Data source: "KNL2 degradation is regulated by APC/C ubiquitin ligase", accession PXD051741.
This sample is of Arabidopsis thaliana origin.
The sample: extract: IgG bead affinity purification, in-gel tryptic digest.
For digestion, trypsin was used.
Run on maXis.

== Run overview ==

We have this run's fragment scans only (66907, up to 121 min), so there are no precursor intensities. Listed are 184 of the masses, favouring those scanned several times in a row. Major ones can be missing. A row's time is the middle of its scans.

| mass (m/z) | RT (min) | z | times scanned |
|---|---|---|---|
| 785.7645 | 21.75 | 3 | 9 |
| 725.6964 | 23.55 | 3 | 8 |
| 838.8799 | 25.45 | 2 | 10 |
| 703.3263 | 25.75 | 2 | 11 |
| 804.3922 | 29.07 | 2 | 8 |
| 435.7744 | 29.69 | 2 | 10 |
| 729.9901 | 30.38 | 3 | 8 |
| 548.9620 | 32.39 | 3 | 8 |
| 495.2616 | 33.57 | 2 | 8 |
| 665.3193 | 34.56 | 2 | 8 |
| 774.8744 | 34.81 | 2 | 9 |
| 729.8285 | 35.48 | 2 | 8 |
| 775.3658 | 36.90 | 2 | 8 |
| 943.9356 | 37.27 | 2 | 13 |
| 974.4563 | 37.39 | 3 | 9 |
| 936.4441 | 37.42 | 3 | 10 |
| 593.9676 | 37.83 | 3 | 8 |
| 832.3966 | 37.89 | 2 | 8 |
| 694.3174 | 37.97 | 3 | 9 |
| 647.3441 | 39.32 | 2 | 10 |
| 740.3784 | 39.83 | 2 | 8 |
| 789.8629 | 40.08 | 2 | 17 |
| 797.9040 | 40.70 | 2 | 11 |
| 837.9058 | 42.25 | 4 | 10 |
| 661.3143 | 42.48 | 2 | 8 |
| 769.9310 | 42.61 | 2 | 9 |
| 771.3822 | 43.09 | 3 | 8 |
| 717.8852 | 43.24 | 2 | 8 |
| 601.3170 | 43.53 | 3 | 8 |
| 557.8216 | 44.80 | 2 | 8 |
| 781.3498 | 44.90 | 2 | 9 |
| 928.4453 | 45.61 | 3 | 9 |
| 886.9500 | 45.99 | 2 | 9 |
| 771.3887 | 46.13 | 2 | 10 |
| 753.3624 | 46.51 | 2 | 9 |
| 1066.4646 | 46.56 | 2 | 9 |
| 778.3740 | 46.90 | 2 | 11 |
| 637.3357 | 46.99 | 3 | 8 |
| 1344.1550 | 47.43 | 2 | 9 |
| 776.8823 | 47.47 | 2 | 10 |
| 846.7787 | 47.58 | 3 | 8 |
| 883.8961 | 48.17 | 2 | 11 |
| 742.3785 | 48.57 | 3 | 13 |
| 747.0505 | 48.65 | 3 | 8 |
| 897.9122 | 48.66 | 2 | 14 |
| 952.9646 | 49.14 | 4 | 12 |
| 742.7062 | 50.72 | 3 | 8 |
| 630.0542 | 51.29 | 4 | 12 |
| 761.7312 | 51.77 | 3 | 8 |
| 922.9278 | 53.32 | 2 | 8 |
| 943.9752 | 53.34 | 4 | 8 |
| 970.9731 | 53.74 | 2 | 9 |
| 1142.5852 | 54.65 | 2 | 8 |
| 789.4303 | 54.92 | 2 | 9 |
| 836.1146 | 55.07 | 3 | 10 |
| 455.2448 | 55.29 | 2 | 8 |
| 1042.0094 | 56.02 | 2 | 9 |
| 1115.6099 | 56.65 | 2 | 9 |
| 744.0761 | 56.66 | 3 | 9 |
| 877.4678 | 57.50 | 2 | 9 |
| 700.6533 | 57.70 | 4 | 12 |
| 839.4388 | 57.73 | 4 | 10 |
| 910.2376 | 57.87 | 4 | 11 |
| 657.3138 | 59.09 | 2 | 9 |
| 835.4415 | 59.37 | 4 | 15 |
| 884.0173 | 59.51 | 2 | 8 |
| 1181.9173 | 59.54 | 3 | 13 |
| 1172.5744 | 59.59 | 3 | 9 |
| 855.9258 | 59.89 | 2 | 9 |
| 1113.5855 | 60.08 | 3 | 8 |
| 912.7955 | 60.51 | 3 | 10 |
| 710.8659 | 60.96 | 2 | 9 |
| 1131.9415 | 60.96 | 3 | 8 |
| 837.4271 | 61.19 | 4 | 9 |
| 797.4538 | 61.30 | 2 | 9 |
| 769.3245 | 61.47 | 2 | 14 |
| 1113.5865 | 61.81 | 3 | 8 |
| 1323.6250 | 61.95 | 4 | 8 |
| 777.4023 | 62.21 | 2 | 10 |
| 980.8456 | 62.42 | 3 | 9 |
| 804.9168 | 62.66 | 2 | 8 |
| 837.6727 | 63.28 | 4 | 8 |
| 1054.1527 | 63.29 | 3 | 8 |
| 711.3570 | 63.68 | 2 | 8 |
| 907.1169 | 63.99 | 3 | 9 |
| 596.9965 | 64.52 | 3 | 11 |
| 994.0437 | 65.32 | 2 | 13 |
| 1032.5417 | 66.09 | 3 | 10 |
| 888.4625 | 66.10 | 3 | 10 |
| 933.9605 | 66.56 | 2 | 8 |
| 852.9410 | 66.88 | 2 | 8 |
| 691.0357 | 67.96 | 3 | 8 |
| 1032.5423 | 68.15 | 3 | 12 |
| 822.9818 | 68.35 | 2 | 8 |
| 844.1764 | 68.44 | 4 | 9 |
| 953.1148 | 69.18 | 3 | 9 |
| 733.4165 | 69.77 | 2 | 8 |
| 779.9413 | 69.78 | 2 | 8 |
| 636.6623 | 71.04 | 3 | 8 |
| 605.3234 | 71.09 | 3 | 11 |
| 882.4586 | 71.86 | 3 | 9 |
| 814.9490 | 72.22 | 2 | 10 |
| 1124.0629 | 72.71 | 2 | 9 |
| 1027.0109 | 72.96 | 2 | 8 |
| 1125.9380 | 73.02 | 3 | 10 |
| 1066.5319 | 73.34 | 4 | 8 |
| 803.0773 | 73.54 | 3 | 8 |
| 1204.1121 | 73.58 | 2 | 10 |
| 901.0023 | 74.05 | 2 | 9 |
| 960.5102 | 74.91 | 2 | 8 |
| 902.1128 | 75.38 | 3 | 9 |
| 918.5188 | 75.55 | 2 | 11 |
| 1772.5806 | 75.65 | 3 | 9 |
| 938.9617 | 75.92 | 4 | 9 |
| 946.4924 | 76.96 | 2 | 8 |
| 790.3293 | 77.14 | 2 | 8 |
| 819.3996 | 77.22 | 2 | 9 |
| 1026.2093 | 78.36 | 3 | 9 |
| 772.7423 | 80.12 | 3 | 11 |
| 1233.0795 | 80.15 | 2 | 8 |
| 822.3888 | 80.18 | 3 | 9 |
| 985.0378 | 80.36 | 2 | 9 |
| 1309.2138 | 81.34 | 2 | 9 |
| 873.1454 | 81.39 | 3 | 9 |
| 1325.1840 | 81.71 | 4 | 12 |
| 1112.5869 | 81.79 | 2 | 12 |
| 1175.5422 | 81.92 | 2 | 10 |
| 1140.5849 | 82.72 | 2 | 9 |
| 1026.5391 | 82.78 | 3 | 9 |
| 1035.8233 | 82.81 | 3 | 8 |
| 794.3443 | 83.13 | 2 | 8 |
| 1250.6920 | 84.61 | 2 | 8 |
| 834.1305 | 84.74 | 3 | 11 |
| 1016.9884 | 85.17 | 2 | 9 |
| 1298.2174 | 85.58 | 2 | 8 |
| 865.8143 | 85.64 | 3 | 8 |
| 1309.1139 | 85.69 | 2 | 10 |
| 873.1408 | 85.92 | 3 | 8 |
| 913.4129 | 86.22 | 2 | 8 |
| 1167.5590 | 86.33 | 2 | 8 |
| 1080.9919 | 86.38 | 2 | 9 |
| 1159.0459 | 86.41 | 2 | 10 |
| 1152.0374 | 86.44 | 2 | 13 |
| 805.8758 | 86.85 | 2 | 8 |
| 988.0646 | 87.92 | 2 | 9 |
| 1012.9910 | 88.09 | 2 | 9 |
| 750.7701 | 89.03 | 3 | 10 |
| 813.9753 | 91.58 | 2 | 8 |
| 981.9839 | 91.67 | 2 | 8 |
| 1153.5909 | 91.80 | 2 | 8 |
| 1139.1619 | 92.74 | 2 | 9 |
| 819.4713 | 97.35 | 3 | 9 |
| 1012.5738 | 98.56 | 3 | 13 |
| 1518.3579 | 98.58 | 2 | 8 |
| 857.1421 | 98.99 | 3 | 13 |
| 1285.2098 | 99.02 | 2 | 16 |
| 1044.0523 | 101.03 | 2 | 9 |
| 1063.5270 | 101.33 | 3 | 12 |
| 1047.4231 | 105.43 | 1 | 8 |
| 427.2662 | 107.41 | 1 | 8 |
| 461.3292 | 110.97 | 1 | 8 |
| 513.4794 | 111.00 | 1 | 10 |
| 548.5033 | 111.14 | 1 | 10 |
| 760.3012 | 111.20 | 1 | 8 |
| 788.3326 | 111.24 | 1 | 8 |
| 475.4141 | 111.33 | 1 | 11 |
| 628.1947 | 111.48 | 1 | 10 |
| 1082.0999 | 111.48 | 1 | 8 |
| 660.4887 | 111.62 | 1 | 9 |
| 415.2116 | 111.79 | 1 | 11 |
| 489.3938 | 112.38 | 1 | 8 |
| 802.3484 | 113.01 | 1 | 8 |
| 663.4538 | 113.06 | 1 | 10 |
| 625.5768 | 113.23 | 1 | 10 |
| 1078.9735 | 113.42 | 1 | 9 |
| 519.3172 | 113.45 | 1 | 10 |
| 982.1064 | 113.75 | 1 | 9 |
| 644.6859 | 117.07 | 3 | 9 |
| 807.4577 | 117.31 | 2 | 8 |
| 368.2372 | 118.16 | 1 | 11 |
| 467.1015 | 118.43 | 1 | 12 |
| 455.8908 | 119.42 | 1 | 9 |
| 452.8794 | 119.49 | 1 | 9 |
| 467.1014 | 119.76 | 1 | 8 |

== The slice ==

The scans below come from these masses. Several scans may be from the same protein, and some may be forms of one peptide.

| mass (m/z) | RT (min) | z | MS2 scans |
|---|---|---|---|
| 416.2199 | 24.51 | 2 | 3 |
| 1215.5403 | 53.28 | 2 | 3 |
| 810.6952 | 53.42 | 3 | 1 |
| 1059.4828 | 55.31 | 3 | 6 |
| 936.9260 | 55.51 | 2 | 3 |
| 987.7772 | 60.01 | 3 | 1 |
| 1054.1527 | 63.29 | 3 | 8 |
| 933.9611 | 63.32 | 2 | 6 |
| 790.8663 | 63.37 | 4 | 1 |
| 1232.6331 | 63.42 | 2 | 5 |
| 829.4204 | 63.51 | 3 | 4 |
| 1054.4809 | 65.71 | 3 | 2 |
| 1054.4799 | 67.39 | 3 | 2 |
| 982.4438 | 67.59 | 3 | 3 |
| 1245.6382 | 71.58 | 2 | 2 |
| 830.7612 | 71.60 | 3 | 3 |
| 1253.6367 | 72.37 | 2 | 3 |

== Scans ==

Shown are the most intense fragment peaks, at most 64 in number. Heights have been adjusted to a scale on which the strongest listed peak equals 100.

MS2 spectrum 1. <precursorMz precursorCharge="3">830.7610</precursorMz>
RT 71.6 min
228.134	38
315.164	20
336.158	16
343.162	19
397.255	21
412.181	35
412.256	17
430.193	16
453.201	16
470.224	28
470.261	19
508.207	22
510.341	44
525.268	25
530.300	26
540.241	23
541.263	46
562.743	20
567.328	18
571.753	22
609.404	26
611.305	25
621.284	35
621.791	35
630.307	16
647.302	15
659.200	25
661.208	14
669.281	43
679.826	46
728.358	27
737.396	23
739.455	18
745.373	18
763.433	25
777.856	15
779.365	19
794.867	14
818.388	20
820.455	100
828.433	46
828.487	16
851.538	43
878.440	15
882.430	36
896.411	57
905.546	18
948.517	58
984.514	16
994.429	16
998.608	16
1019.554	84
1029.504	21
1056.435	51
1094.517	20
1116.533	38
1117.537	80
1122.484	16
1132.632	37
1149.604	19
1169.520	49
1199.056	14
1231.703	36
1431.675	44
Sequence: (+26.02)-TNDLAGDGTTTSVVLAQGFIAEGVK
Assignment confidence: less likely
Source protein: Chaperonin 60 subunit beta 2, chloroplastic (CPN60B2, Q9LJE4) (or a close relative), if the peptide is right
Explained peaks: 763.433 -> y7+, 820.455 -> y8+, 948.517 -> y9+, 1019.554 -> y10+, 1132.632 -> y11+, 1231.703 -> y12+, 470.224 -> b4+, 541.263 -> b5+, 453.201 -> b4-NH3+, 1056.435 -> b11-NH3+, 343.162 -> int. NDL, 412.256 -> int. VLAQ

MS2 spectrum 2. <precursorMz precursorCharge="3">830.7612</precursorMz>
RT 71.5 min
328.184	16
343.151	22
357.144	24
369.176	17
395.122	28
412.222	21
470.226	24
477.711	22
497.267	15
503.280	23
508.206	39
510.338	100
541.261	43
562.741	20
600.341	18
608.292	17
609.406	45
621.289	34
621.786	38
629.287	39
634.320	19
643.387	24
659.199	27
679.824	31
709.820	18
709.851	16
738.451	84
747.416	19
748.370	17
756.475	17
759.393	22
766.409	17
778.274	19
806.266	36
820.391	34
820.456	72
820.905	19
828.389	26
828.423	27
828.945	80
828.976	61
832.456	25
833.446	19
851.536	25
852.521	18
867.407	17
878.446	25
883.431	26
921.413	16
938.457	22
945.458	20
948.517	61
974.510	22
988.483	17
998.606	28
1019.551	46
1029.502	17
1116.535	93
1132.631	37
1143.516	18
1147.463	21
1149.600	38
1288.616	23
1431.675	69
Sequence: (+26.02)-TNDLAGDGTTTSVVLAQGFIAEGVK
Assignment confidence: about even
Source protein: Chaperonin 60 subunit beta 2, chloroplastic (CPN60B2, Q9LJE4) (or a close relative), if the peptide is right
Explained peaks: 503.280 -> y5+, 820.456 -> y8+, 948.517 -> y9+, 1019.551 -> y10+, 1132.631 -> y11+, 357.144 -> b3+, 470.226 -> b4+, 541.261 -> b5+

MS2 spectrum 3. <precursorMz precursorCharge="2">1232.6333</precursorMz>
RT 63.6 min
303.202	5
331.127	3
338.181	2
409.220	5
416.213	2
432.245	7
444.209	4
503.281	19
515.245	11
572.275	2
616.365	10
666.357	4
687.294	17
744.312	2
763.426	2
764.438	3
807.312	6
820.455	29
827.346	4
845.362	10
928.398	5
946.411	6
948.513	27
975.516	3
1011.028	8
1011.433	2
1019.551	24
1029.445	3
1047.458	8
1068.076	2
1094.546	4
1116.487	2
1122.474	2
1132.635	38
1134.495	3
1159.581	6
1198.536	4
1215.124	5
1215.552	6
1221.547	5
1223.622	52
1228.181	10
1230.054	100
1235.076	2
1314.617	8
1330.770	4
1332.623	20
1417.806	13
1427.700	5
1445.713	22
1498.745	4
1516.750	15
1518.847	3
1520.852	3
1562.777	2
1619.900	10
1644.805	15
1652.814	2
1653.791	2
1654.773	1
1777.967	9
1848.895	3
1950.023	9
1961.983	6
Sequence: TNDLAGDGTTTSVVLAQGFIAEGVK
Assignment confidence: almost certain
Source protein: Chaperonin 60 subunit beta 2, chloroplastic (CPN60B2, Q9LJE4) (or a close relative)
Explained peaks: 303.202 -> y3+, 432.245 -> y4+, 503.281 -> y5+, 616.365 -> y6+, 763.426 -> y7+, 820.455 -> y8+, 948.513 -> y9+, 1019.551 -> y10+, 1132.635 -> y11+, 1330.770 -> y13+, 1417.806 -> y14+, 1518.847 -> y15+, 1619.900 -> y16+, 1777.967 -> y18+, 1950.023 -> y20+, 975.516 -> y20++, 1011.028 -> y21++, 331.127 -> b3+, 444.209 -> b4+, 515.245 -> b5+, 687.294 -> b7+, 744.312 -> b8+, 845.362 -> b9+, 946.411 -> b10+, 1047.458 -> b11+, 1134.495 -> b12+, 1332.623 -> b14+, 1445.713 -> b15+, 1516.750 -> b16+, 1644.805 -> b17+, 1848.895 -> b19+, 1961.983 -> b20+, 827.346 -> b9-H2O+, 928.398 -> b10-H2O+, 1029.445 -> b11-H2O+, 1116.487 -> b12-H2O+, 1215.552 -> b13-H2O+, 1314.617 -> b14-H2O+, 1427.700 -> b15-H2O+, 1498.745 -> b16-H2O+, 416.213 -> a4+, 1223.622 -> precursor-H2O++

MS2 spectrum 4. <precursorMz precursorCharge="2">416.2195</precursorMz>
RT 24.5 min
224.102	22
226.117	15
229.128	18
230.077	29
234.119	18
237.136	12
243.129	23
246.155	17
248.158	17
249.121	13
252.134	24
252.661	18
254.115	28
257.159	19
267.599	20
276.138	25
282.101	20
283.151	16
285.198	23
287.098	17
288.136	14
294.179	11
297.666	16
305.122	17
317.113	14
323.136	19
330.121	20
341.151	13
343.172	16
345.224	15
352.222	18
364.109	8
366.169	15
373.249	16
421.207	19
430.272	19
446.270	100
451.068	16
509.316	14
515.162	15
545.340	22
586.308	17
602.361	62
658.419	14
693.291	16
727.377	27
Sequence: NDGVTVAR
Assignment confidence: almost certain
Source protein: Chaperonin 60 subunit beta 2, chloroplastic (CPN60B2, Q9LJE4) (or a close relative)
Explained peaks: 246.155 -> y2+, 345.224 -> y3+, 446.270 -> y4+, 545.340 -> y5+, 602.361 -> y6+, 230.077 -> b2+, 287.098 -> b3+, 229.128 -> y2-NH3+

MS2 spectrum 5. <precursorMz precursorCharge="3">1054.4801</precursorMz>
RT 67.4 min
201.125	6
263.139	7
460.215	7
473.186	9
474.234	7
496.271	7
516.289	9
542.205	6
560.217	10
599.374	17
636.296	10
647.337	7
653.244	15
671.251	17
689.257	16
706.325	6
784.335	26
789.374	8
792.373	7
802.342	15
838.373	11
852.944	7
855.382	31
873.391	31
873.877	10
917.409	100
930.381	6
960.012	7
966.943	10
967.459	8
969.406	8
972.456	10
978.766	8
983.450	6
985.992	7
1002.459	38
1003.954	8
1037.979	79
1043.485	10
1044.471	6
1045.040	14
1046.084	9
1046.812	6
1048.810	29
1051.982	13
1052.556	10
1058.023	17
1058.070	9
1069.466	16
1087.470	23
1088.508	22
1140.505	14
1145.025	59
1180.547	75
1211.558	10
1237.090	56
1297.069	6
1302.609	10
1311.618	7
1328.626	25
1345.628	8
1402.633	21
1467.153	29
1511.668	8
Sequence: EVEDSELADVAAVSAGNN(+0.98)HEVGSMIAEAMSK
Assignment confidence: about even
Lower-ranked matches: EVEDSELADVAAVSAGN(+0.98)NHEVGSMIAEAMSK (about even)
Source protein: Chaperonin 60 subunit beta 2, chloroplastic (CPN60B2, Q9LJE4)
Explained peaks (top candidate): 636.296 -> y6+, 967.459 -> y9+, 838.373 -> y16++, 873.877 -> y17++, 917.409 -> y18++, 966.943 -> y19++, 1002.459 -> y20++, 1037.979 -> y21++, 1145.025 -> y23++, 1180.547 -> y24++, 1237.090 -> y25++, 1402.633 -> y28++, 1467.153 -> y29++, 473.186 -> b4+, 560.217 -> b5+, 689.257 -> b6+, 802.342 -> b7+, 873.391 -> b8+, 1087.470 -> b10+, 1328.626 -> b13+, 1069.466 -> b21++, 542.205 -> b5-H2O+, 671.251 -> b6-H2O+, 784.335 -> b7-H2O+, 855.382 -> b8-H2O+, 1140.505 -> b11-H2O+, 1211.558 -> b12-H2O+, 201.125 -> a2+, 1048.810 -> precursor-NH3+++

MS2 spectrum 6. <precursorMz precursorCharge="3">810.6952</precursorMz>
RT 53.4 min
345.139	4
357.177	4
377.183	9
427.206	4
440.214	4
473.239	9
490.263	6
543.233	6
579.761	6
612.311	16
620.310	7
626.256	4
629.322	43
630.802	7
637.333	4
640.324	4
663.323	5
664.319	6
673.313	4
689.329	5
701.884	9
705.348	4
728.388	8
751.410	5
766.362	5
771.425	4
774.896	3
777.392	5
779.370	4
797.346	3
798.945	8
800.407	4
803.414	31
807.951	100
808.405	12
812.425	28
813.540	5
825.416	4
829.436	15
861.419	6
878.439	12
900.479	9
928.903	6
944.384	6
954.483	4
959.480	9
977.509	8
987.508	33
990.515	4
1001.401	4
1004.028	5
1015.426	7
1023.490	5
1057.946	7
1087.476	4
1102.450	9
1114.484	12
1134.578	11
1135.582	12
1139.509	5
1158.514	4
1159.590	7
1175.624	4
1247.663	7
Sequence: EVEDSELADVAAVSAGNNHEVGSM
Assignment confidence: about even
Source protein: Chaperonin 60 subunit beta 2, chloroplastic (CPN60B2, Q9LJE4), if the peptide is right
Explained peaks: 944.384 -> y9+, 1015.426 -> y10+, 1102.450 -> y11+, 1087.476 -> b10+, 1158.514 -> b11+

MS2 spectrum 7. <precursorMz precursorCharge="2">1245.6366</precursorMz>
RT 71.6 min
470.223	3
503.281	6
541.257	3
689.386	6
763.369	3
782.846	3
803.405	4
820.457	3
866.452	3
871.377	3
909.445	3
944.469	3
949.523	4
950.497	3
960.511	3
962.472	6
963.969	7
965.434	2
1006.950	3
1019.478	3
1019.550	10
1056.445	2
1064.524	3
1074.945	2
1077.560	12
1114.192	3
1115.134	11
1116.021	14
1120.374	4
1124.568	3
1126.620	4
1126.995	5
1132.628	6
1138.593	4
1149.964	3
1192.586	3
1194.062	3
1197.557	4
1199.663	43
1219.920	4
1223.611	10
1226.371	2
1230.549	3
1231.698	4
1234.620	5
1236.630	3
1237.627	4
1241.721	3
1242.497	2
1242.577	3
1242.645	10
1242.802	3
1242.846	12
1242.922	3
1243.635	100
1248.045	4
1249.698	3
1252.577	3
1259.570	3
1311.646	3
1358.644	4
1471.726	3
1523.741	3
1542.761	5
Sequence: (+26.02)-TNDLAGDGTTTSVVLAQGFIAEGVK
Assignment confidence: less likely
Source protein: Chaperonin 60 subunit beta 2, chloroplastic (CPN60B2, Q9LJE4) (or a close relative), if the peptide is right
Explained peaks: 503.281 -> y5+, 820.457 -> y8+, 1019.550 -> y10+, 1132.628 -> y11+, 1231.698 -> y12+, 470.223 -> b4+, 541.257 -> b5+, 871.377 -> b9+, 1259.570 -> b13+, 1358.644 -> b14+, 1471.726 -> b15+, 1542.761 -> b16+, 1056.445 -> b11-NH3+, 1236.630 -> precursor-H2O++

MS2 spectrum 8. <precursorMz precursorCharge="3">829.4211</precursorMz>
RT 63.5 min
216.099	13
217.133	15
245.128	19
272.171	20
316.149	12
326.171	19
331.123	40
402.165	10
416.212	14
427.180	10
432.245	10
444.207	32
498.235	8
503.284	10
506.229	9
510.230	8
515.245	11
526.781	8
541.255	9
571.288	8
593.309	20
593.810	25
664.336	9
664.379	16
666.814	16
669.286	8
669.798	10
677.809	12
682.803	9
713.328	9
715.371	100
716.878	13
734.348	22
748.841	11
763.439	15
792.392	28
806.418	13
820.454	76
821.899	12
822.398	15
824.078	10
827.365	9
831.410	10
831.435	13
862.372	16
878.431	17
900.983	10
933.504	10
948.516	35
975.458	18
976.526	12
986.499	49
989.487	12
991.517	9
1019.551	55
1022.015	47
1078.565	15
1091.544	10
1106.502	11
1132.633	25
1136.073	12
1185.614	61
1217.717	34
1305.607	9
Sequence: TNDLAGDGTTTSVVLAQGFIAEGVK + a sodium ion in place of a proton (+21.982 Da) (site open)
Assignment confidence: about even
Source protein: Chaperonin 60 subunit beta 2, chloroplastic (CPN60B2, Q9LJE4) (or a close relative), if the peptide is right
Explained peaks: 432.245 -> y4+, 503.284 -> y5+, 763.439 -> y7+, 820.454 -> y8+, 948.516 -> y9+, 1019.551 -> y10+, 1132.633 -> y11+, 986.499 -> y20++, 1022.015 -> y21++, 1078.565 -> y22++, 1136.073 -> y23++, 216.099 -> b2+, 331.123 -> b3+, 444.207 -> b4+, 515.245 -> b5+, 427.180 -> b4-NH3+, 416.212 -> a4+

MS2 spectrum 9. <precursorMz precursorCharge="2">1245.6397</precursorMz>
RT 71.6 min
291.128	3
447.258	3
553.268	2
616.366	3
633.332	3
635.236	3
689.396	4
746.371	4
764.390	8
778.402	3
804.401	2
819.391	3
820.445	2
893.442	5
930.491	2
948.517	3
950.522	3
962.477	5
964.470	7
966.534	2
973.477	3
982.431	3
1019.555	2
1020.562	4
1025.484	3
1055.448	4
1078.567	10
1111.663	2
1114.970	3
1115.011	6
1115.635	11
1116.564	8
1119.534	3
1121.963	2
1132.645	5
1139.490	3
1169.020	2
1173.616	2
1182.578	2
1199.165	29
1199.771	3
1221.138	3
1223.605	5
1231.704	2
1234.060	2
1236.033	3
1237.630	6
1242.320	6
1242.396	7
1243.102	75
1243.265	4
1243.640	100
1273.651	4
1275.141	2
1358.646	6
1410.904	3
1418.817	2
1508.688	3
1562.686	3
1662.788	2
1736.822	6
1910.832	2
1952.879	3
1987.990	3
Sequence: (+26.02)-TNDLAGDGTTTSVVLAQGFIAEGVK
Assignment confidence: less likely
Source protein: Chaperonin 60 subunit beta 2, chloroplastic (CPN60B2, Q9LJE4) (or a close relative), if the peptide is right
Explained peaks: 616.366 -> y6+, 948.517 -> y9+, 1019.555 -> y10+, 1132.645 -> y11+, 1231.704 -> y12+, 1358.646 -> b14+, 1987.990 -> b20+, 1116.564 -> y23-NH3++

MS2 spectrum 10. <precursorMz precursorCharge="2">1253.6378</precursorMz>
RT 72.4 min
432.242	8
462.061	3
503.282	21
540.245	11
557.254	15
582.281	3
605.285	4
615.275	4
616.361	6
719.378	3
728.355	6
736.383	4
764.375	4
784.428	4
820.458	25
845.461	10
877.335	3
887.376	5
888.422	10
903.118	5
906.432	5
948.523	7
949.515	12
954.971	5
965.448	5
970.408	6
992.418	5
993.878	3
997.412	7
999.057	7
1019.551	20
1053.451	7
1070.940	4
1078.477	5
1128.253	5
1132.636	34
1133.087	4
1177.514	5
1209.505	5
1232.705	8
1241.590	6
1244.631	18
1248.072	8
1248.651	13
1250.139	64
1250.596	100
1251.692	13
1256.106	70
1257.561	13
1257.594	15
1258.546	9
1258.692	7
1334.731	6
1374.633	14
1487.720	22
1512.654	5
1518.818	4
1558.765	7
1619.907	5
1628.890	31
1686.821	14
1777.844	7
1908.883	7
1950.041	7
Sequence: (+42.01)-TNDLAGDGTTTSVVLAQGFIAEGVK
Assignment confidence: less likely
Source protein: Chaperonin 60 subunit beta 2, chloroplastic (CPN60B2, Q9LJE4) (or a close relative), if the peptide is right
Explained peaks: 432.242 -> y4+, 503.282 -> y5+, 616.361 -> y6+, 820.458 -> y8+, 948.523 -> y9+, 1019.551 -> y10+, 1132.636 -> y11+, 1619.907 -> y16+, 1950.041 -> y20+, 557.254 -> b5+, 887.376 -> b9+, 1374.633 -> b14+, 1487.720 -> b15+, 1558.765 -> b16+, 1686.821 -> b17+, 970.408 -> b10-H2O+, 1257.561 -> b13-H2O+, 1258.546 -> b13-NH3+, 1244.631 -> precursor-H2O++

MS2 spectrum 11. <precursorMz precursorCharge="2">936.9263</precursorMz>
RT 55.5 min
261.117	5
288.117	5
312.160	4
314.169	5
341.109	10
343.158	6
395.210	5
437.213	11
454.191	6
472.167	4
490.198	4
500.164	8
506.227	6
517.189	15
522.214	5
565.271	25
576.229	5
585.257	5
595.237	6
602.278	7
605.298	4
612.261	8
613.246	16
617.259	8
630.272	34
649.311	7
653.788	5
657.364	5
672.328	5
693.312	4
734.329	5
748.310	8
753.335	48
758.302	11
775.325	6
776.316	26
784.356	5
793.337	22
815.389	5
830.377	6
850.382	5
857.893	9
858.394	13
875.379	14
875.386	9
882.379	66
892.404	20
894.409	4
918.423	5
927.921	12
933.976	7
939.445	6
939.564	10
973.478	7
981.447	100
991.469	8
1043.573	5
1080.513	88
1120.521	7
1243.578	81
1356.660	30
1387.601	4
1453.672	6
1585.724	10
Sequence: SAEN(+0.98)NLYVVEGMQFDR
Assignment confidence: highly likely
Lower-ranked matches: SAENN(+0.98)LYVVEGMQFDR (less likely)
Source protein: Chaperonin 60 subunit beta 2, chloroplastic (CPN60B2, Q9LJE4) (or a close relative)
Explained peaks (top candidate): 437.213 -> y3+, 565.271 -> y4+, 753.335 -> y6+, 882.379 -> y7+, 981.447 -> y8+, 1080.513 -> y9+, 1243.578 -> y10+, 1356.660 -> y11+, 1585.724 -> y13+, 857.893 -> y14++, 288.117 -> b3+, 517.189 -> b5+, 630.272 -> b6+, 793.337 -> b7+, 892.404 -> b8+, 991.469 -> b9+, 1120.521 -> b10+, 1453.672 -> y12-NH3+, 784.356 -> y13-H2O++, 500.164 -> b5-NH3+, 612.261 -> b6-H2O+, 613.246 -> b6-NH3+, 775.325 -> b7-H2O+, 776.316 -> b7-NH3+, 875.379 -> b8-NH3+, 602.278 -> a6+, 927.921 -> precursor-H2O++, 506.227 -> int. N(+0.98)NLY, 858.394 -> y14++ isotope

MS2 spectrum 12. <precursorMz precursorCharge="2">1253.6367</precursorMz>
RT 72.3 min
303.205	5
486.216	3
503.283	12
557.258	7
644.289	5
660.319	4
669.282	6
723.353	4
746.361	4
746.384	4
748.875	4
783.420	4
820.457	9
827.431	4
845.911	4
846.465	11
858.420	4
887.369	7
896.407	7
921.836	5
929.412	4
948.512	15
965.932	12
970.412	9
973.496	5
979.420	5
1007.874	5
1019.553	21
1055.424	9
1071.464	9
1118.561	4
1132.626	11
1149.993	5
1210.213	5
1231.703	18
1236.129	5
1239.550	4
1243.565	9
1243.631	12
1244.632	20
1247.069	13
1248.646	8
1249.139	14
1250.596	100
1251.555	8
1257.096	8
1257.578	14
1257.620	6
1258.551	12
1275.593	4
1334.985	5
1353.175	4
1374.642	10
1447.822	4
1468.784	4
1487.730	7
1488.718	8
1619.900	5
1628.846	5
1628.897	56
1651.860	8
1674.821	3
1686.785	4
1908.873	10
Sequence: (+42.01)-TNDLAGDGTTTSVVLAQGFIAEGVK
Assignment confidence: less likely
Source protein: Chaperonin 60 subunit beta 2, chloroplastic (CPN60B2, Q9LJE4) (or a close relative), if the peptide is right
Explained peaks: 303.205 -> y3+, 503.283 -> y5+, 820.457 -> y8+, 948.512 -> y9+, 1019.553 -> y10+, 1132.626 -> y11+, 1231.703 -> y12+, 1619.900 -> y16+, 486.216 -> b4+, 557.258 -> b5+, 887.369 -> b9+, 1275.593 -> b13+, 1374.642 -> b14+, 1487.730 -> b15+, 1686.785 -> b17+, 970.412 -> b10-H2O+, 1071.464 -> b11-H2O+, 1257.578 -> b13-H2O+, 1258.551 -> b13-NH3+, 1244.632 -> precursor-H2O++

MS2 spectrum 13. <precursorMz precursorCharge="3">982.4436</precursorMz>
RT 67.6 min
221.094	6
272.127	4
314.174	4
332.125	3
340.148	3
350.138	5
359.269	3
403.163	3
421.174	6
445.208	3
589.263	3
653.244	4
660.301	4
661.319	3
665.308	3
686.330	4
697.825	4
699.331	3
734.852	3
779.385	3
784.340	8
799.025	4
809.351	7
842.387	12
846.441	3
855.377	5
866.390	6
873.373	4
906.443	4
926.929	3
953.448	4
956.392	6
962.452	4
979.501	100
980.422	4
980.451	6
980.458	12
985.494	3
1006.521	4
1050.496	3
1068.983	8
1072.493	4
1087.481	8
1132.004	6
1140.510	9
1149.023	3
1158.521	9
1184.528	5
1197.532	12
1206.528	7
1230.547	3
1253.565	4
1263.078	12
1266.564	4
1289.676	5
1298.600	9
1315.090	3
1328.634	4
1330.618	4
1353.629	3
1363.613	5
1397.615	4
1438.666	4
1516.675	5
Sequence: EVEDSELADVAAVSAGNNHEVGSMIAEAM
Assignment confidence: highly likely
Source protein: Chaperonin 60 subunit beta 2, chloroplastic (CPN60B2, Q9LJE4)
Explained peaks: 221.094 -> y2+, 350.138 -> y3+, 421.174 -> y4+, 665.308 -> y6+, 809.351 -> y8+, 1072.493 -> y22++, 873.373 -> b8+, 1087.481 -> b10+, 1158.521 -> b11+, 1328.634 -> b13+, 1068.983 -> b21++, 1206.528 -> b24++, 1263.078 -> b25++, 1298.600 -> b26++, 332.125 -> y3-H2O+, 403.163 -> y4-H2O+, 1184.528 -> y24-H2O++, 340.148 -> b3-H2O+, 784.340 -> b7-H2O+, 855.377 -> b8-H2O+, 1140.510 -> b11-H2O+, 1132.004 -> b23-H2O++, 1197.532 -> b24-H2O++, 445.208 -> int. MIAE

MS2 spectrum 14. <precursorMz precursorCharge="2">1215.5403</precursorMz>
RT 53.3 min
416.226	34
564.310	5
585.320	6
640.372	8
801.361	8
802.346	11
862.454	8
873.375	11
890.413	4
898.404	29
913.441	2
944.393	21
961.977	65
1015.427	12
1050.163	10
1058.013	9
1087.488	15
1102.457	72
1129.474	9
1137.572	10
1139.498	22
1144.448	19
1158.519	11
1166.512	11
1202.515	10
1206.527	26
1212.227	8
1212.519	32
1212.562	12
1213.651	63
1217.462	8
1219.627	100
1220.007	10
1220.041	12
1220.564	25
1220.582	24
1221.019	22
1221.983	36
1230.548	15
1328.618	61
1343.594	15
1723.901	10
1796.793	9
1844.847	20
Compared with scan 13, the neutral mass is about 515.24 Da lighter. The peaks in common include that scan's b8+, b10+, b11+ and b13+.
Sequence: EVEDSELADVAAVSAGNNHEVGSM
Assignment confidence: highly likely
Source protein: Chaperonin 60 subunit beta 2, chloroplastic (CPN60B2, Q9LJE4)
Explained peaks: 944.393 -> y9+, 1015.427 -> y10+, 1102.457 -> y11+, 1343.594 -> y14+, 802.346 -> b7+, 873.375 -> b8+, 1087.488 -> b10+, 1158.519 -> b11+, 1328.618 -> b13+, 1206.527 -> precursor-H2O++

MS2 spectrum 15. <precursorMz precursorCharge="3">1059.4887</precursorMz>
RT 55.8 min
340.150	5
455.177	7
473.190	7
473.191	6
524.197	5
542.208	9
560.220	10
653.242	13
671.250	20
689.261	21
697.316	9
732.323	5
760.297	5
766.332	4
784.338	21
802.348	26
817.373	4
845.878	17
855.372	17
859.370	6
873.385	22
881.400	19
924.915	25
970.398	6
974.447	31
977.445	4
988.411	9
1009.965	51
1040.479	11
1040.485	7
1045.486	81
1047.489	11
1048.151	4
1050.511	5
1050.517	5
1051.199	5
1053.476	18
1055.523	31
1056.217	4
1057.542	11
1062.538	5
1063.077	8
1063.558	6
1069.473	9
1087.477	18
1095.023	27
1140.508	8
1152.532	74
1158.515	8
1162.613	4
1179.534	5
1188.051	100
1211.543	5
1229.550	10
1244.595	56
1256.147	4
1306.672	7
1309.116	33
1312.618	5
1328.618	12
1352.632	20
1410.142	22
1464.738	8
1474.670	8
Against scan 13, this peptide measures about 231.14 Da heavier. Recurring here: scan 13's b8+, b10+, b11+ and b13+. Shifted by that mass, divided by the ion's charge: that scan's y8+ to 1040.479 (y10+ here), y22++ to 1188.051 (y24++ here).
Sequence: EVEDSELADVAAVSAGNNHEVGSM(+15.99)IAEAMSK
Assignment confidence: about even
Lower-ranked matches: EVEDSELADVAAVSAGNNHEVGSMIAEAM(+15.99)SK (less likely)
Source protein: Chaperonin 60 subunit beta 2, chloroplastic (CPN60B2, Q9LJE4)
Explained peaks (top candidate): 1040.479 -> y10+, 817.373 -> y15++, 845.878 -> y16++, 881.400 -> y17++, 924.915 -> y18++, 974.447 -> y19++, 1009.965 -> y20++, 1045.486 -> y21++, 1095.023 -> y22++, 1152.532 -> y23++, 1188.051 -> y24++, 1244.595 -> y25++, 1309.116 -> y26++, 1352.632 -> y27++, 1410.142 -> y28++, 1474.670 -> y29++, 473.190 -> b4+, 560.220 -> b5+, 689.261 -> b6+, 802.348 -> b7+, 873.385 -> b8+, 988.411 -> b9+, 1087.477 -> b10+, 1158.515 -> b11+, 1229.550 -> b12+, 1328.618 -> b13+, 1179.534 -> y24-NH3++, 340.150 -> b3-H2O+, 455.177 -> b4-H2O+, 542.208 -> b5-H2O+, 671.250 -> b6-H2O+, 784.338 -> b7-H2O+, 855.372 -> b8-H2O+, 970.398 -> b9-H2O+, 1069.473 -> b10-H2O+, 1140.508 -> b11-H2O+, 1211.543 -> b12-H2O+, 1053.476 -> precursor-H2O+++

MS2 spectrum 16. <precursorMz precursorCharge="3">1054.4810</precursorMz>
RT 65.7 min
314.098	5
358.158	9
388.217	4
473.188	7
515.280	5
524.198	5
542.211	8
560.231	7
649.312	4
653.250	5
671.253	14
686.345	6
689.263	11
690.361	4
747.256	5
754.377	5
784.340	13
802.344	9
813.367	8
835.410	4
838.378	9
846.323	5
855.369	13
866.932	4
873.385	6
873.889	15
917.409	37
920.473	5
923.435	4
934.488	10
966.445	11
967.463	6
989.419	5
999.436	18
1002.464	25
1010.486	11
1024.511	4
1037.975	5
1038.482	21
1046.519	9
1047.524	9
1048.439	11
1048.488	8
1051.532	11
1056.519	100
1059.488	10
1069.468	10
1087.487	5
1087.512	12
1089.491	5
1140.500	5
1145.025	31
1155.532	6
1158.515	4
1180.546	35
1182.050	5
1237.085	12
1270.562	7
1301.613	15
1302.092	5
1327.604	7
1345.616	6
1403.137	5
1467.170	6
Sequence: EVEDSELADVAAVSAGNN(+0.98)HEVGSMIAEAMSK
Assignment confidence: about even
Lower-ranked matches: EVEDSELADVAAVSAGN(+0.98)NHEVGSMIAEAMSK (about even)
Source protein: Chaperonin 60 subunit beta 2, chloroplastic (CPN60B2, Q9LJE4)
Explained peaks (top candidate): 967.463 -> y9+, 838.378 -> y16++, 873.889 -> y17++, 917.409 -> y18++, 1002.464 -> y20++, 1037.975 -> y21++, 1087.512 -> y22++, 1145.025 -> y23++, 1180.546 -> y24++, 1237.085 -> y25++, 1301.613 -> y26++, 1467.170 -> y29++, 358.158 -> b3+, 473.188 -> b4+, 689.263 -> b6+, 802.344 -> b7+, 873.385 -> b8+, 1087.487 -> b10+, 1158.515 -> b11+, 1069.468 -> b21++, 542.211 -> b5-H2O+, 671.253 -> b6-H2O+, 784.340 -> b7-H2O+, 855.369 -> b8-H2O+, 1140.500 -> b11-H2O+, 1089.491 -> b22-NH3++, 1059.488 -> a10+, 1048.488 -> precursor-H2O+++

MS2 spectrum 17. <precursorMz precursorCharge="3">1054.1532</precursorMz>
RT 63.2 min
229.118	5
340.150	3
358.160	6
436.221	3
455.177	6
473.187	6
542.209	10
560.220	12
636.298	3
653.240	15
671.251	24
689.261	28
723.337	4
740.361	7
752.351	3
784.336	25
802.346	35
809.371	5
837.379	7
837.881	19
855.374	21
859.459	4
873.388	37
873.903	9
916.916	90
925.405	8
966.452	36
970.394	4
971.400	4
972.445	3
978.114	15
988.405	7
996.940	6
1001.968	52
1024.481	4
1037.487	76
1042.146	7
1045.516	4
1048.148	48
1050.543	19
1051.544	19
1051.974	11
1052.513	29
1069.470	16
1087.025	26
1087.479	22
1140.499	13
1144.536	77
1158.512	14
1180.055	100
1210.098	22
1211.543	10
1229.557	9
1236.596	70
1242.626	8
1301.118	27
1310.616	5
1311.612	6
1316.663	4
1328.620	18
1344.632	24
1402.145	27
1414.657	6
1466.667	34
Relative to scan 13, the neutral mass is about 215.13 Da heavier. The peaks in common include scan 13's b8+, b10+, b11+ and b13+. Moved by the same mass, divided by the ion's charge: scan 13's y2+ to 436.221 (y4+ here), y4+ to 636.298 (y6+ here), y8+ to 1024.481 (y10+ here), y22++ to 1180.055 (y24++ here).
Sequence: EVEDSELADVAAVSAGNNHEVGSMIAEAMSK
Assignment confidence: almost certain
Source protein: Chaperonin 60 subunit beta 2, chloroplastic (CPN60B2, Q9LJE4)
Explained peaks: 436.221 -> y4+, 636.298 -> y6+, 1024.481 -> y10+, 752.351 -> y14++, 809.371 -> y15++, 837.881 -> y16++, 916.916 -> y18++, 966.452 -> y19++, 1001.968 -> y20++, 1037.487 -> y21++, 1087.025 -> y22++, 1144.536 -> y23++, 1180.055 -> y24++, 1236.596 -> y25++, 1301.118 -> y26++, 1344.632 -> y27++, 1402.145 -> y28++, 1466.667 -> y29++, 978.114 -> y29+++, 229.118 -> b2+, 358.160 -> b3+, 473.187 -> b4+, 560.220 -> b5+, 689.261 -> b6+, 802.346 -> b7+, 873.388 -> b8+, 988.405 -> b9+, 1087.479 -> b10+, 1158.512 -> b11+, 1229.557 -> b12+, 1328.620 -> b13+, 340.150 -> b3-H2O+, 455.177 -> b4-H2O+, 542.209 -> b5-H2O+, 671.251 -> b6-H2O+, 784.336 -> b7-H2O+, 855.374 -> b8-H2O+, 970.394 -> b9-H2O+, 1069.470 -> b10-H2O+, 1140.499 -> b11-H2O+, 1211.543 -> b12-H2O+, 1310.616 -> b13-H2O+, 1048.148 -> precursor-H2O+++, 971.400 -> b9-H2O+ isotope, 1311.612 -> b13-H2O+ isotope

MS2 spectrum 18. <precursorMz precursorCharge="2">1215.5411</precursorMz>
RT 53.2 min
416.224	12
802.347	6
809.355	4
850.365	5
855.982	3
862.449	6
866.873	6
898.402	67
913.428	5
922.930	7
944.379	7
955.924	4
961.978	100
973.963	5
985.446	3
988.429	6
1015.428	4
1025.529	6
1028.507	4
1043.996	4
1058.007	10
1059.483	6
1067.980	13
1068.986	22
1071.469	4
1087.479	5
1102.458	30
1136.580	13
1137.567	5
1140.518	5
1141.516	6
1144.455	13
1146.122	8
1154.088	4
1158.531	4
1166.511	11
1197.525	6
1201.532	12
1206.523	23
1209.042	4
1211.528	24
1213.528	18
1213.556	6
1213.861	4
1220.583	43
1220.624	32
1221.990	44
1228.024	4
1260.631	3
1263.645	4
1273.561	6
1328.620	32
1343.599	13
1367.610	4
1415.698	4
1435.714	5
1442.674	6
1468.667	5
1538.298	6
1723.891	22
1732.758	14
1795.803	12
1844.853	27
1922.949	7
The same precursor as scan 14 and at about the same time. Shared peaks include scan 14's b7+, b10+, b11+, b13+, y9+, y10+, y11+ and y14+.
Sequence: EVEDSELADVAAVSAGNNHEVGSM
Assignment confidence: highly likely
Source protein: Chaperonin 60 subunit beta 2, chloroplastic (CPN60B2, Q9LJE4)
Explained peaks: 944.379 -> y9+, 1015.428 -> y10+, 1102.458 -> y11+, 1201.532 -> y12+, 1343.599 -> y14+, 1442.674 -> y15+, 802.347 -> b7+, 1087.479 -> b10+, 1158.531 -> b11+, 1328.620 -> b13+, 1068.986 -> b21++, 1140.518 -> b11-H2O+, 1211.528 -> b12-H2O+, 1468.667 -> b15-H2O+, 1059.483 -> a10+, 1206.523 -> precursor-H2O++, 1141.516 -> b11-H2O+ isotope

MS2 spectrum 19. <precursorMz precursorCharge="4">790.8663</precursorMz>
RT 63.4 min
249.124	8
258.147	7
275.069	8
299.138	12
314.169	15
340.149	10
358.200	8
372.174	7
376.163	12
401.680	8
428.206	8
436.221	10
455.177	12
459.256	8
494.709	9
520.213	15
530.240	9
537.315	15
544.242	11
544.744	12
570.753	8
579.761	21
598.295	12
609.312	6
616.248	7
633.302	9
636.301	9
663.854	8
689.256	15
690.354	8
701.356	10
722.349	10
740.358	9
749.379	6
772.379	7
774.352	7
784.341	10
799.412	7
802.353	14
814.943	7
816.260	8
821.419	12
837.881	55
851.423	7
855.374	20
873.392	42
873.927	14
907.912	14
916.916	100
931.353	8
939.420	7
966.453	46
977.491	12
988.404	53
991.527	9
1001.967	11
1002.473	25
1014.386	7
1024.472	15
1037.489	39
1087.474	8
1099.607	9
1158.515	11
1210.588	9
Same neutral mass as scan 17, at another charge and at about the same time. Shared peaks include scan 17's y4+, y6+, y10+, y16++, y18++, y19++, y20++ and y21++.
Sequence: EVEDSELADVAAVSAGNNHEVGSMIAEAMSK
Assignment confidence: highly likely
Source protein: Chaperonin 60 subunit beta 2, chloroplastic (CPN60B2, Q9LJE4)
Explained peaks: 436.221 -> y4+, 636.301 -> y6+, 749.379 -> y7+, 1024.472 -> y10+, 837.881 -> y16++, 916.916 -> y18++, 966.453 -> y19++, 1001.967 -> y20++, 1037.489 -> y21++, 689.256 -> b6+, 802.353 -> b7+, 873.392 -> b8+, 988.404 -> b9+, 1087.474 -> b10+, 1158.515 -> b11+, 907.912 -> y18-H2O++, 340.149 -> b3-H2O+, 455.177 -> b4-H2O+, 784.341 -> b7-H2O+, 855.374 -> b8-H2O+, 774.352 -> a7+, 258.147 -> int. AVS, 314.169 -> int. ELA, 1002.473 -> y20++ isotope

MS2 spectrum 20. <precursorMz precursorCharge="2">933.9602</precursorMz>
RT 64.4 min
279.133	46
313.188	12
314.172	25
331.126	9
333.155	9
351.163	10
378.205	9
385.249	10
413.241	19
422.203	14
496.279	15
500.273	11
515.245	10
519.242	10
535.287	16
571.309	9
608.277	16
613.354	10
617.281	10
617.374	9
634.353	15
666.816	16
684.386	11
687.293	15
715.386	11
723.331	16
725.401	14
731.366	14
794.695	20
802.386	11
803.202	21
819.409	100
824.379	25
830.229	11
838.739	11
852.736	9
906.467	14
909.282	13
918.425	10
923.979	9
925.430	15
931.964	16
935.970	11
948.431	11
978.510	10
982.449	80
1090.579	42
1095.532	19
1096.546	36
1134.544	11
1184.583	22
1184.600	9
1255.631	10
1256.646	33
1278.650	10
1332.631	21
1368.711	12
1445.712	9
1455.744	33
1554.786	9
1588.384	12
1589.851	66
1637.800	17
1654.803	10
Against scan 3, this peptide measures about 597.35 Da lighter. The peaks in common include scan 3's b3+, b5+, b7+, b14+ and b15+. Moved by the same mass: that scan's y9+ to 351.163 (y3+ here), y10+ to 422.203 (y4+ here), y11+ to 535.287 (y5+ here).
Sequence: TNDLAGDGTTTSVVLAQGF
Assignment confidence: highly likely
Source protein: Chaperonin 60 subunit beta 2, chloroplastic (CPN60B2, Q9LJE4) (or a close relative)
Explained peaks: 351.163 -> y3+, 422.203 -> y4+, 535.287 -> y5+, 634.353 -> y6+, 331.126 -> b3+, 515.245 -> b5+, 687.293 -> b7+, 1332.631 -> b14+, 1445.712 -> b15+, 333.155 -> y3-H2O+, 925.430 -> precursor-NH3++

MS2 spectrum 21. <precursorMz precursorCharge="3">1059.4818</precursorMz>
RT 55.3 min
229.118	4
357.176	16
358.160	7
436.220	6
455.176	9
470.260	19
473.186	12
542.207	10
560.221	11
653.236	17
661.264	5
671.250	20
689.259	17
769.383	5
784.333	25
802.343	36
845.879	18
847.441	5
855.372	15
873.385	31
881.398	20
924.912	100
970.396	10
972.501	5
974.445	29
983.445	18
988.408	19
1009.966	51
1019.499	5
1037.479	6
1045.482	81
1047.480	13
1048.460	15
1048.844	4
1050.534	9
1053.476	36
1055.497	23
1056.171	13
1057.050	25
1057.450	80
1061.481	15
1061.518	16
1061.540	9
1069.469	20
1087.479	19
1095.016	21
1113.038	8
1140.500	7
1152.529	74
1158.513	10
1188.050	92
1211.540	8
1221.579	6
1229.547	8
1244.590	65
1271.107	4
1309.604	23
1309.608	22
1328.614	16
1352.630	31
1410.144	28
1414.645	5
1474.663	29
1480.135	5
Against scan 17, this peptide measures about 15.99 Da heavier. The peaks in common include that scan's b7+, b8+, b9+, b10+, b11+, b12+, b13+ and y4+. Moved by the same mass, divided by the ion's charge: scan 17's y16++ to 845.879, y18++ to 924.912, y19++ to 974.445, y20++ to 1009.966, y21++ to 1045.482.
Sequence: EVEDSELADVAAVSAGNNHEVGSM(+15.99)IAEAMSK
Assignment confidence: highly likely
Lower-ranked matches: EVEDSELADVAAVSAGNNHEVGSMIAEAM(+15.99)SK (less likely)
Source protein: Chaperonin 60 subunit beta 2, chloroplastic (CPN60B2, Q9LJE4)
Explained peaks (top candidate): 436.220 -> y4+, 983.445 -> y9+, 845.879 -> y16++, 881.398 -> y17++, 924.912 -> y18++, 974.445 -> y19++, 1009.966 -> y20++, 1045.482 -> y21++, 1095.016 -> y22++, 1152.529 -> y23++, 1188.050 -> y24++, 1244.590 -> y25++, 1352.630 -> y27++, 1410.144 -> y28++, 1474.663 -> y29++, 229.118 -> b2+, 358.160 -> b3+, 473.186 -> b4+, 560.221 -> b5+, 689.259 -> b6+, 802.343 -> b7+, 873.385 -> b8+, 988.408 -> b9+, 1087.479 -> b10+, 1158.513 -> b11+, 1229.547 -> b12+, 1328.614 -> b13+, 455.176 -> b4-H2O+, 542.207 -> b5-H2O+, 671.250 -> b6-H2O+, 784.333 -> b7-H2O+, 855.372 -> b8-H2O+, 970.396 -> b9-H2O+, 1069.469 -> b10-H2O+, 1140.500 -> b11-H2O+, 1211.540 -> b12-H2O+, 661.264 -> a6+, 1053.476 -> precursor-H2O+++, 357.176 -> int. ADVA

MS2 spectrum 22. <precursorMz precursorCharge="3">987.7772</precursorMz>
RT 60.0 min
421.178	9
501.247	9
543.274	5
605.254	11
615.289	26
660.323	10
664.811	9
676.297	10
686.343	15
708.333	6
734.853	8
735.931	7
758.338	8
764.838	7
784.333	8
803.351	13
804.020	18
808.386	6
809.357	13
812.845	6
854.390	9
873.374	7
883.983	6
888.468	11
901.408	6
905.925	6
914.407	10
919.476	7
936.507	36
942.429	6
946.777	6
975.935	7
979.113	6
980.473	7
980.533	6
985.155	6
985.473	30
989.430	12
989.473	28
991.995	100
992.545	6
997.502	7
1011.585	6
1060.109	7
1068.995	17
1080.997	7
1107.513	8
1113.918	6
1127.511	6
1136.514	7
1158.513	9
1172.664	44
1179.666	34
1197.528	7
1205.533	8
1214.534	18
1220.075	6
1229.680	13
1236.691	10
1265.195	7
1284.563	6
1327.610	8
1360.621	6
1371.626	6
Relative to scan 13, the neutral mass is about 16.00 Da heavier. Recurring here: that scan's b8+, b11+, b21++ and y4+. Shifted by that mass, divided by the ion's charge: scan 13's b24++ to 1214.534.
Sequence: EVEDSELADVAAVSAGNNHEVGSM(+15.99)IAEAM
Assignment confidence: about even
Source protein: Chaperonin 60 subunit beta 2, chloroplastic (CPN60B2, Q9LJE4), if the peptide is right
Explained peaks: 421.178 -> y4+, 873.374 -> b8+, 1158.513 -> b11+, 1068.995 -> b21++, 1214.534 -> b24++, 764.838 -> y15-H2O++, 784.333 -> b7-H2O+, 1205.533 -> b24-H2O++

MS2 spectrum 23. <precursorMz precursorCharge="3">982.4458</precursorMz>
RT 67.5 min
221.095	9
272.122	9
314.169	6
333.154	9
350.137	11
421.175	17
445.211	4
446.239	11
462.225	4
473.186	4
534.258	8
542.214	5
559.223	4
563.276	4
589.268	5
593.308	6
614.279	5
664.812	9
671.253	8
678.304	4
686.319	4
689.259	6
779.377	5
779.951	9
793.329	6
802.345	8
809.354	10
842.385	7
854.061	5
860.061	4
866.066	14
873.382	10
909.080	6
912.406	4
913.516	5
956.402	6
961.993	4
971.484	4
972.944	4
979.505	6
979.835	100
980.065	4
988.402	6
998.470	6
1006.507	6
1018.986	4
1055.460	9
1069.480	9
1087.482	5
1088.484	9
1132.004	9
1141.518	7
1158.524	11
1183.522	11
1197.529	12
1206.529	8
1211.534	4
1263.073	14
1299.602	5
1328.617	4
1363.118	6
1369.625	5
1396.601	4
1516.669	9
Same precursor as scan 13 and at about the same time. The peaks in common include that scan's b11+, b13+, b24++, b25++, y2+, y3+, y4+ and y8+.
Sequence: EVEDSELADVAAVSAGNNHEVGSMIAEAM
Assignment confidence: highly likely
Source protein: Chaperonin 60 subunit beta 2, chloroplastic (CPN60B2, Q9LJE4)
Explained peaks: 221.095 -> y2+, 350.137 -> y3+, 421.175 -> y4+, 534.258 -> y5+, 809.354 -> y8+, 473.186 -> b4+, 689.259 -> b6+, 802.345 -> b7+, 873.382 -> b8+, 988.402 -> b9+, 1087.482 -> b10+, 1158.524 -> b11+, 1328.617 -> b13+, 1206.529 -> b24++, 1263.073 -> b25++, 1363.118 -> b27++, 542.214 -> b5-H2O+, 671.253 -> b6-H2O+, 1069.480 -> b10-H2O+, 1211.534 -> b12-H2O+, 1088.484 -> b22-H2O++, 1132.004 -> b23-H2O++, 1197.529 -> b24-H2O++, 272.122 -> int. AEA, 314.169 -> int. ELA, 445.211 -> int. MIAE

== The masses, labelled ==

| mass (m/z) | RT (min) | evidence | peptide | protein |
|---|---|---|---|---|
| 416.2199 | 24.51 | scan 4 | NDGVTVAR | CPN60B2 (or a close relative) |
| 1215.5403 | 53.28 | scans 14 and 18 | EVEDSELADVAAVSAGNNHEVGSM | CPN60B2 |
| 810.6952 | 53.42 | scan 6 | EVEDSELADVAAVSAGNNHEVGSM (uncertain) | CPN60B2, if the peptide is right |
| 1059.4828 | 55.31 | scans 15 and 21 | EVEDSELADVAAVSAGNNHEVGSM(+15.99)IAEAMSK (site uncertain) | CPN60B2 |
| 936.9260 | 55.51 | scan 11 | SAEN(+0.98)NLYVVEGMQFDR (site uncertain) | CPN60B2 (or a close relative) |
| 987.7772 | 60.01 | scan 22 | EVEDSELADVAAVSAGNNHEVGSM(+15.99)IAEAM (uncertain) | CPN60B2, if the peptide is right |
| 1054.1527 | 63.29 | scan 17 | EVEDSELADVAAVSAGNNHEVGSMIAEAMSK | CPN60B2 |
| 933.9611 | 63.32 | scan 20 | TNDLAGDGTTTSVVLAQGF | CPN60B2 (or a close relative) |
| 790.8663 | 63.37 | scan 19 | EVEDSELADVAAVSAGNNHEVGSMIAEAMSK | CPN60B2 |
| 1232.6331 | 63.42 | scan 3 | TNDLAGDGTTTSVVLAQGFIAEGVK | CPN60B2 (or a close relative) |
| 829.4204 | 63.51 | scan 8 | TNDLAGDGTTTSVVLAQGFIAEGVK with a sodium ion in place of a proton (+21.982 Da); the site is not settled (only a guess) | CPN60B2 (or a close relative), if the peptide is right |
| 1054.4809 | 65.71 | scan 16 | EVEDSELADVAAVSAGNN(+0.98)HEVGSMIAEAMSK (site uncertain) | CPN60B2 |
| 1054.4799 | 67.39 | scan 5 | EVEDSELADVAAVSAGNN(+0.98)HEVGSMIAEAMSK (site uncertain) | CPN60B2 |
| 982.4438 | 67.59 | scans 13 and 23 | EVEDSELADVAAVSAGNNHEVGSMIAEAM | CPN60B2 |
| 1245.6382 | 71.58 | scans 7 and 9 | (+26.02)-TNDLAGDGTTTSVVLAQGFIAEGVK (only a guess) | CPN60B2 (or a close relative), if the peptide is right |
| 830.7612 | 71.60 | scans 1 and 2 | (+26.02)-TNDLAGDGTTTSVVLAQGFIAEGVK (only a guess) | CPN60B2 (or a close relative), if the peptide is right |
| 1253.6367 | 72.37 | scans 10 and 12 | (+42.01)-TNDLAGDGTTTSVVLAQGFIAEGVK (only a guess) | CPN60B2 (or a close relative), if the peptide is right |

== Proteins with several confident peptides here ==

- Scans 3, 4, 5, 11, 13, 14, 15, 16, 17, 18, 19, 20, 21 and 23: 7 peptides of Chaperonin 60 subunit beta 2, chloroplastic (CPN60B2, Q9LJE4). These scans cover residues 102-109, 132-156, 188-218 and 232-247 of its 596 residues. 4 of the peptides could also come from a close relative. Scans 1, 2, 6, 7, 8, 9, 10, 12 and 22 may belong here too.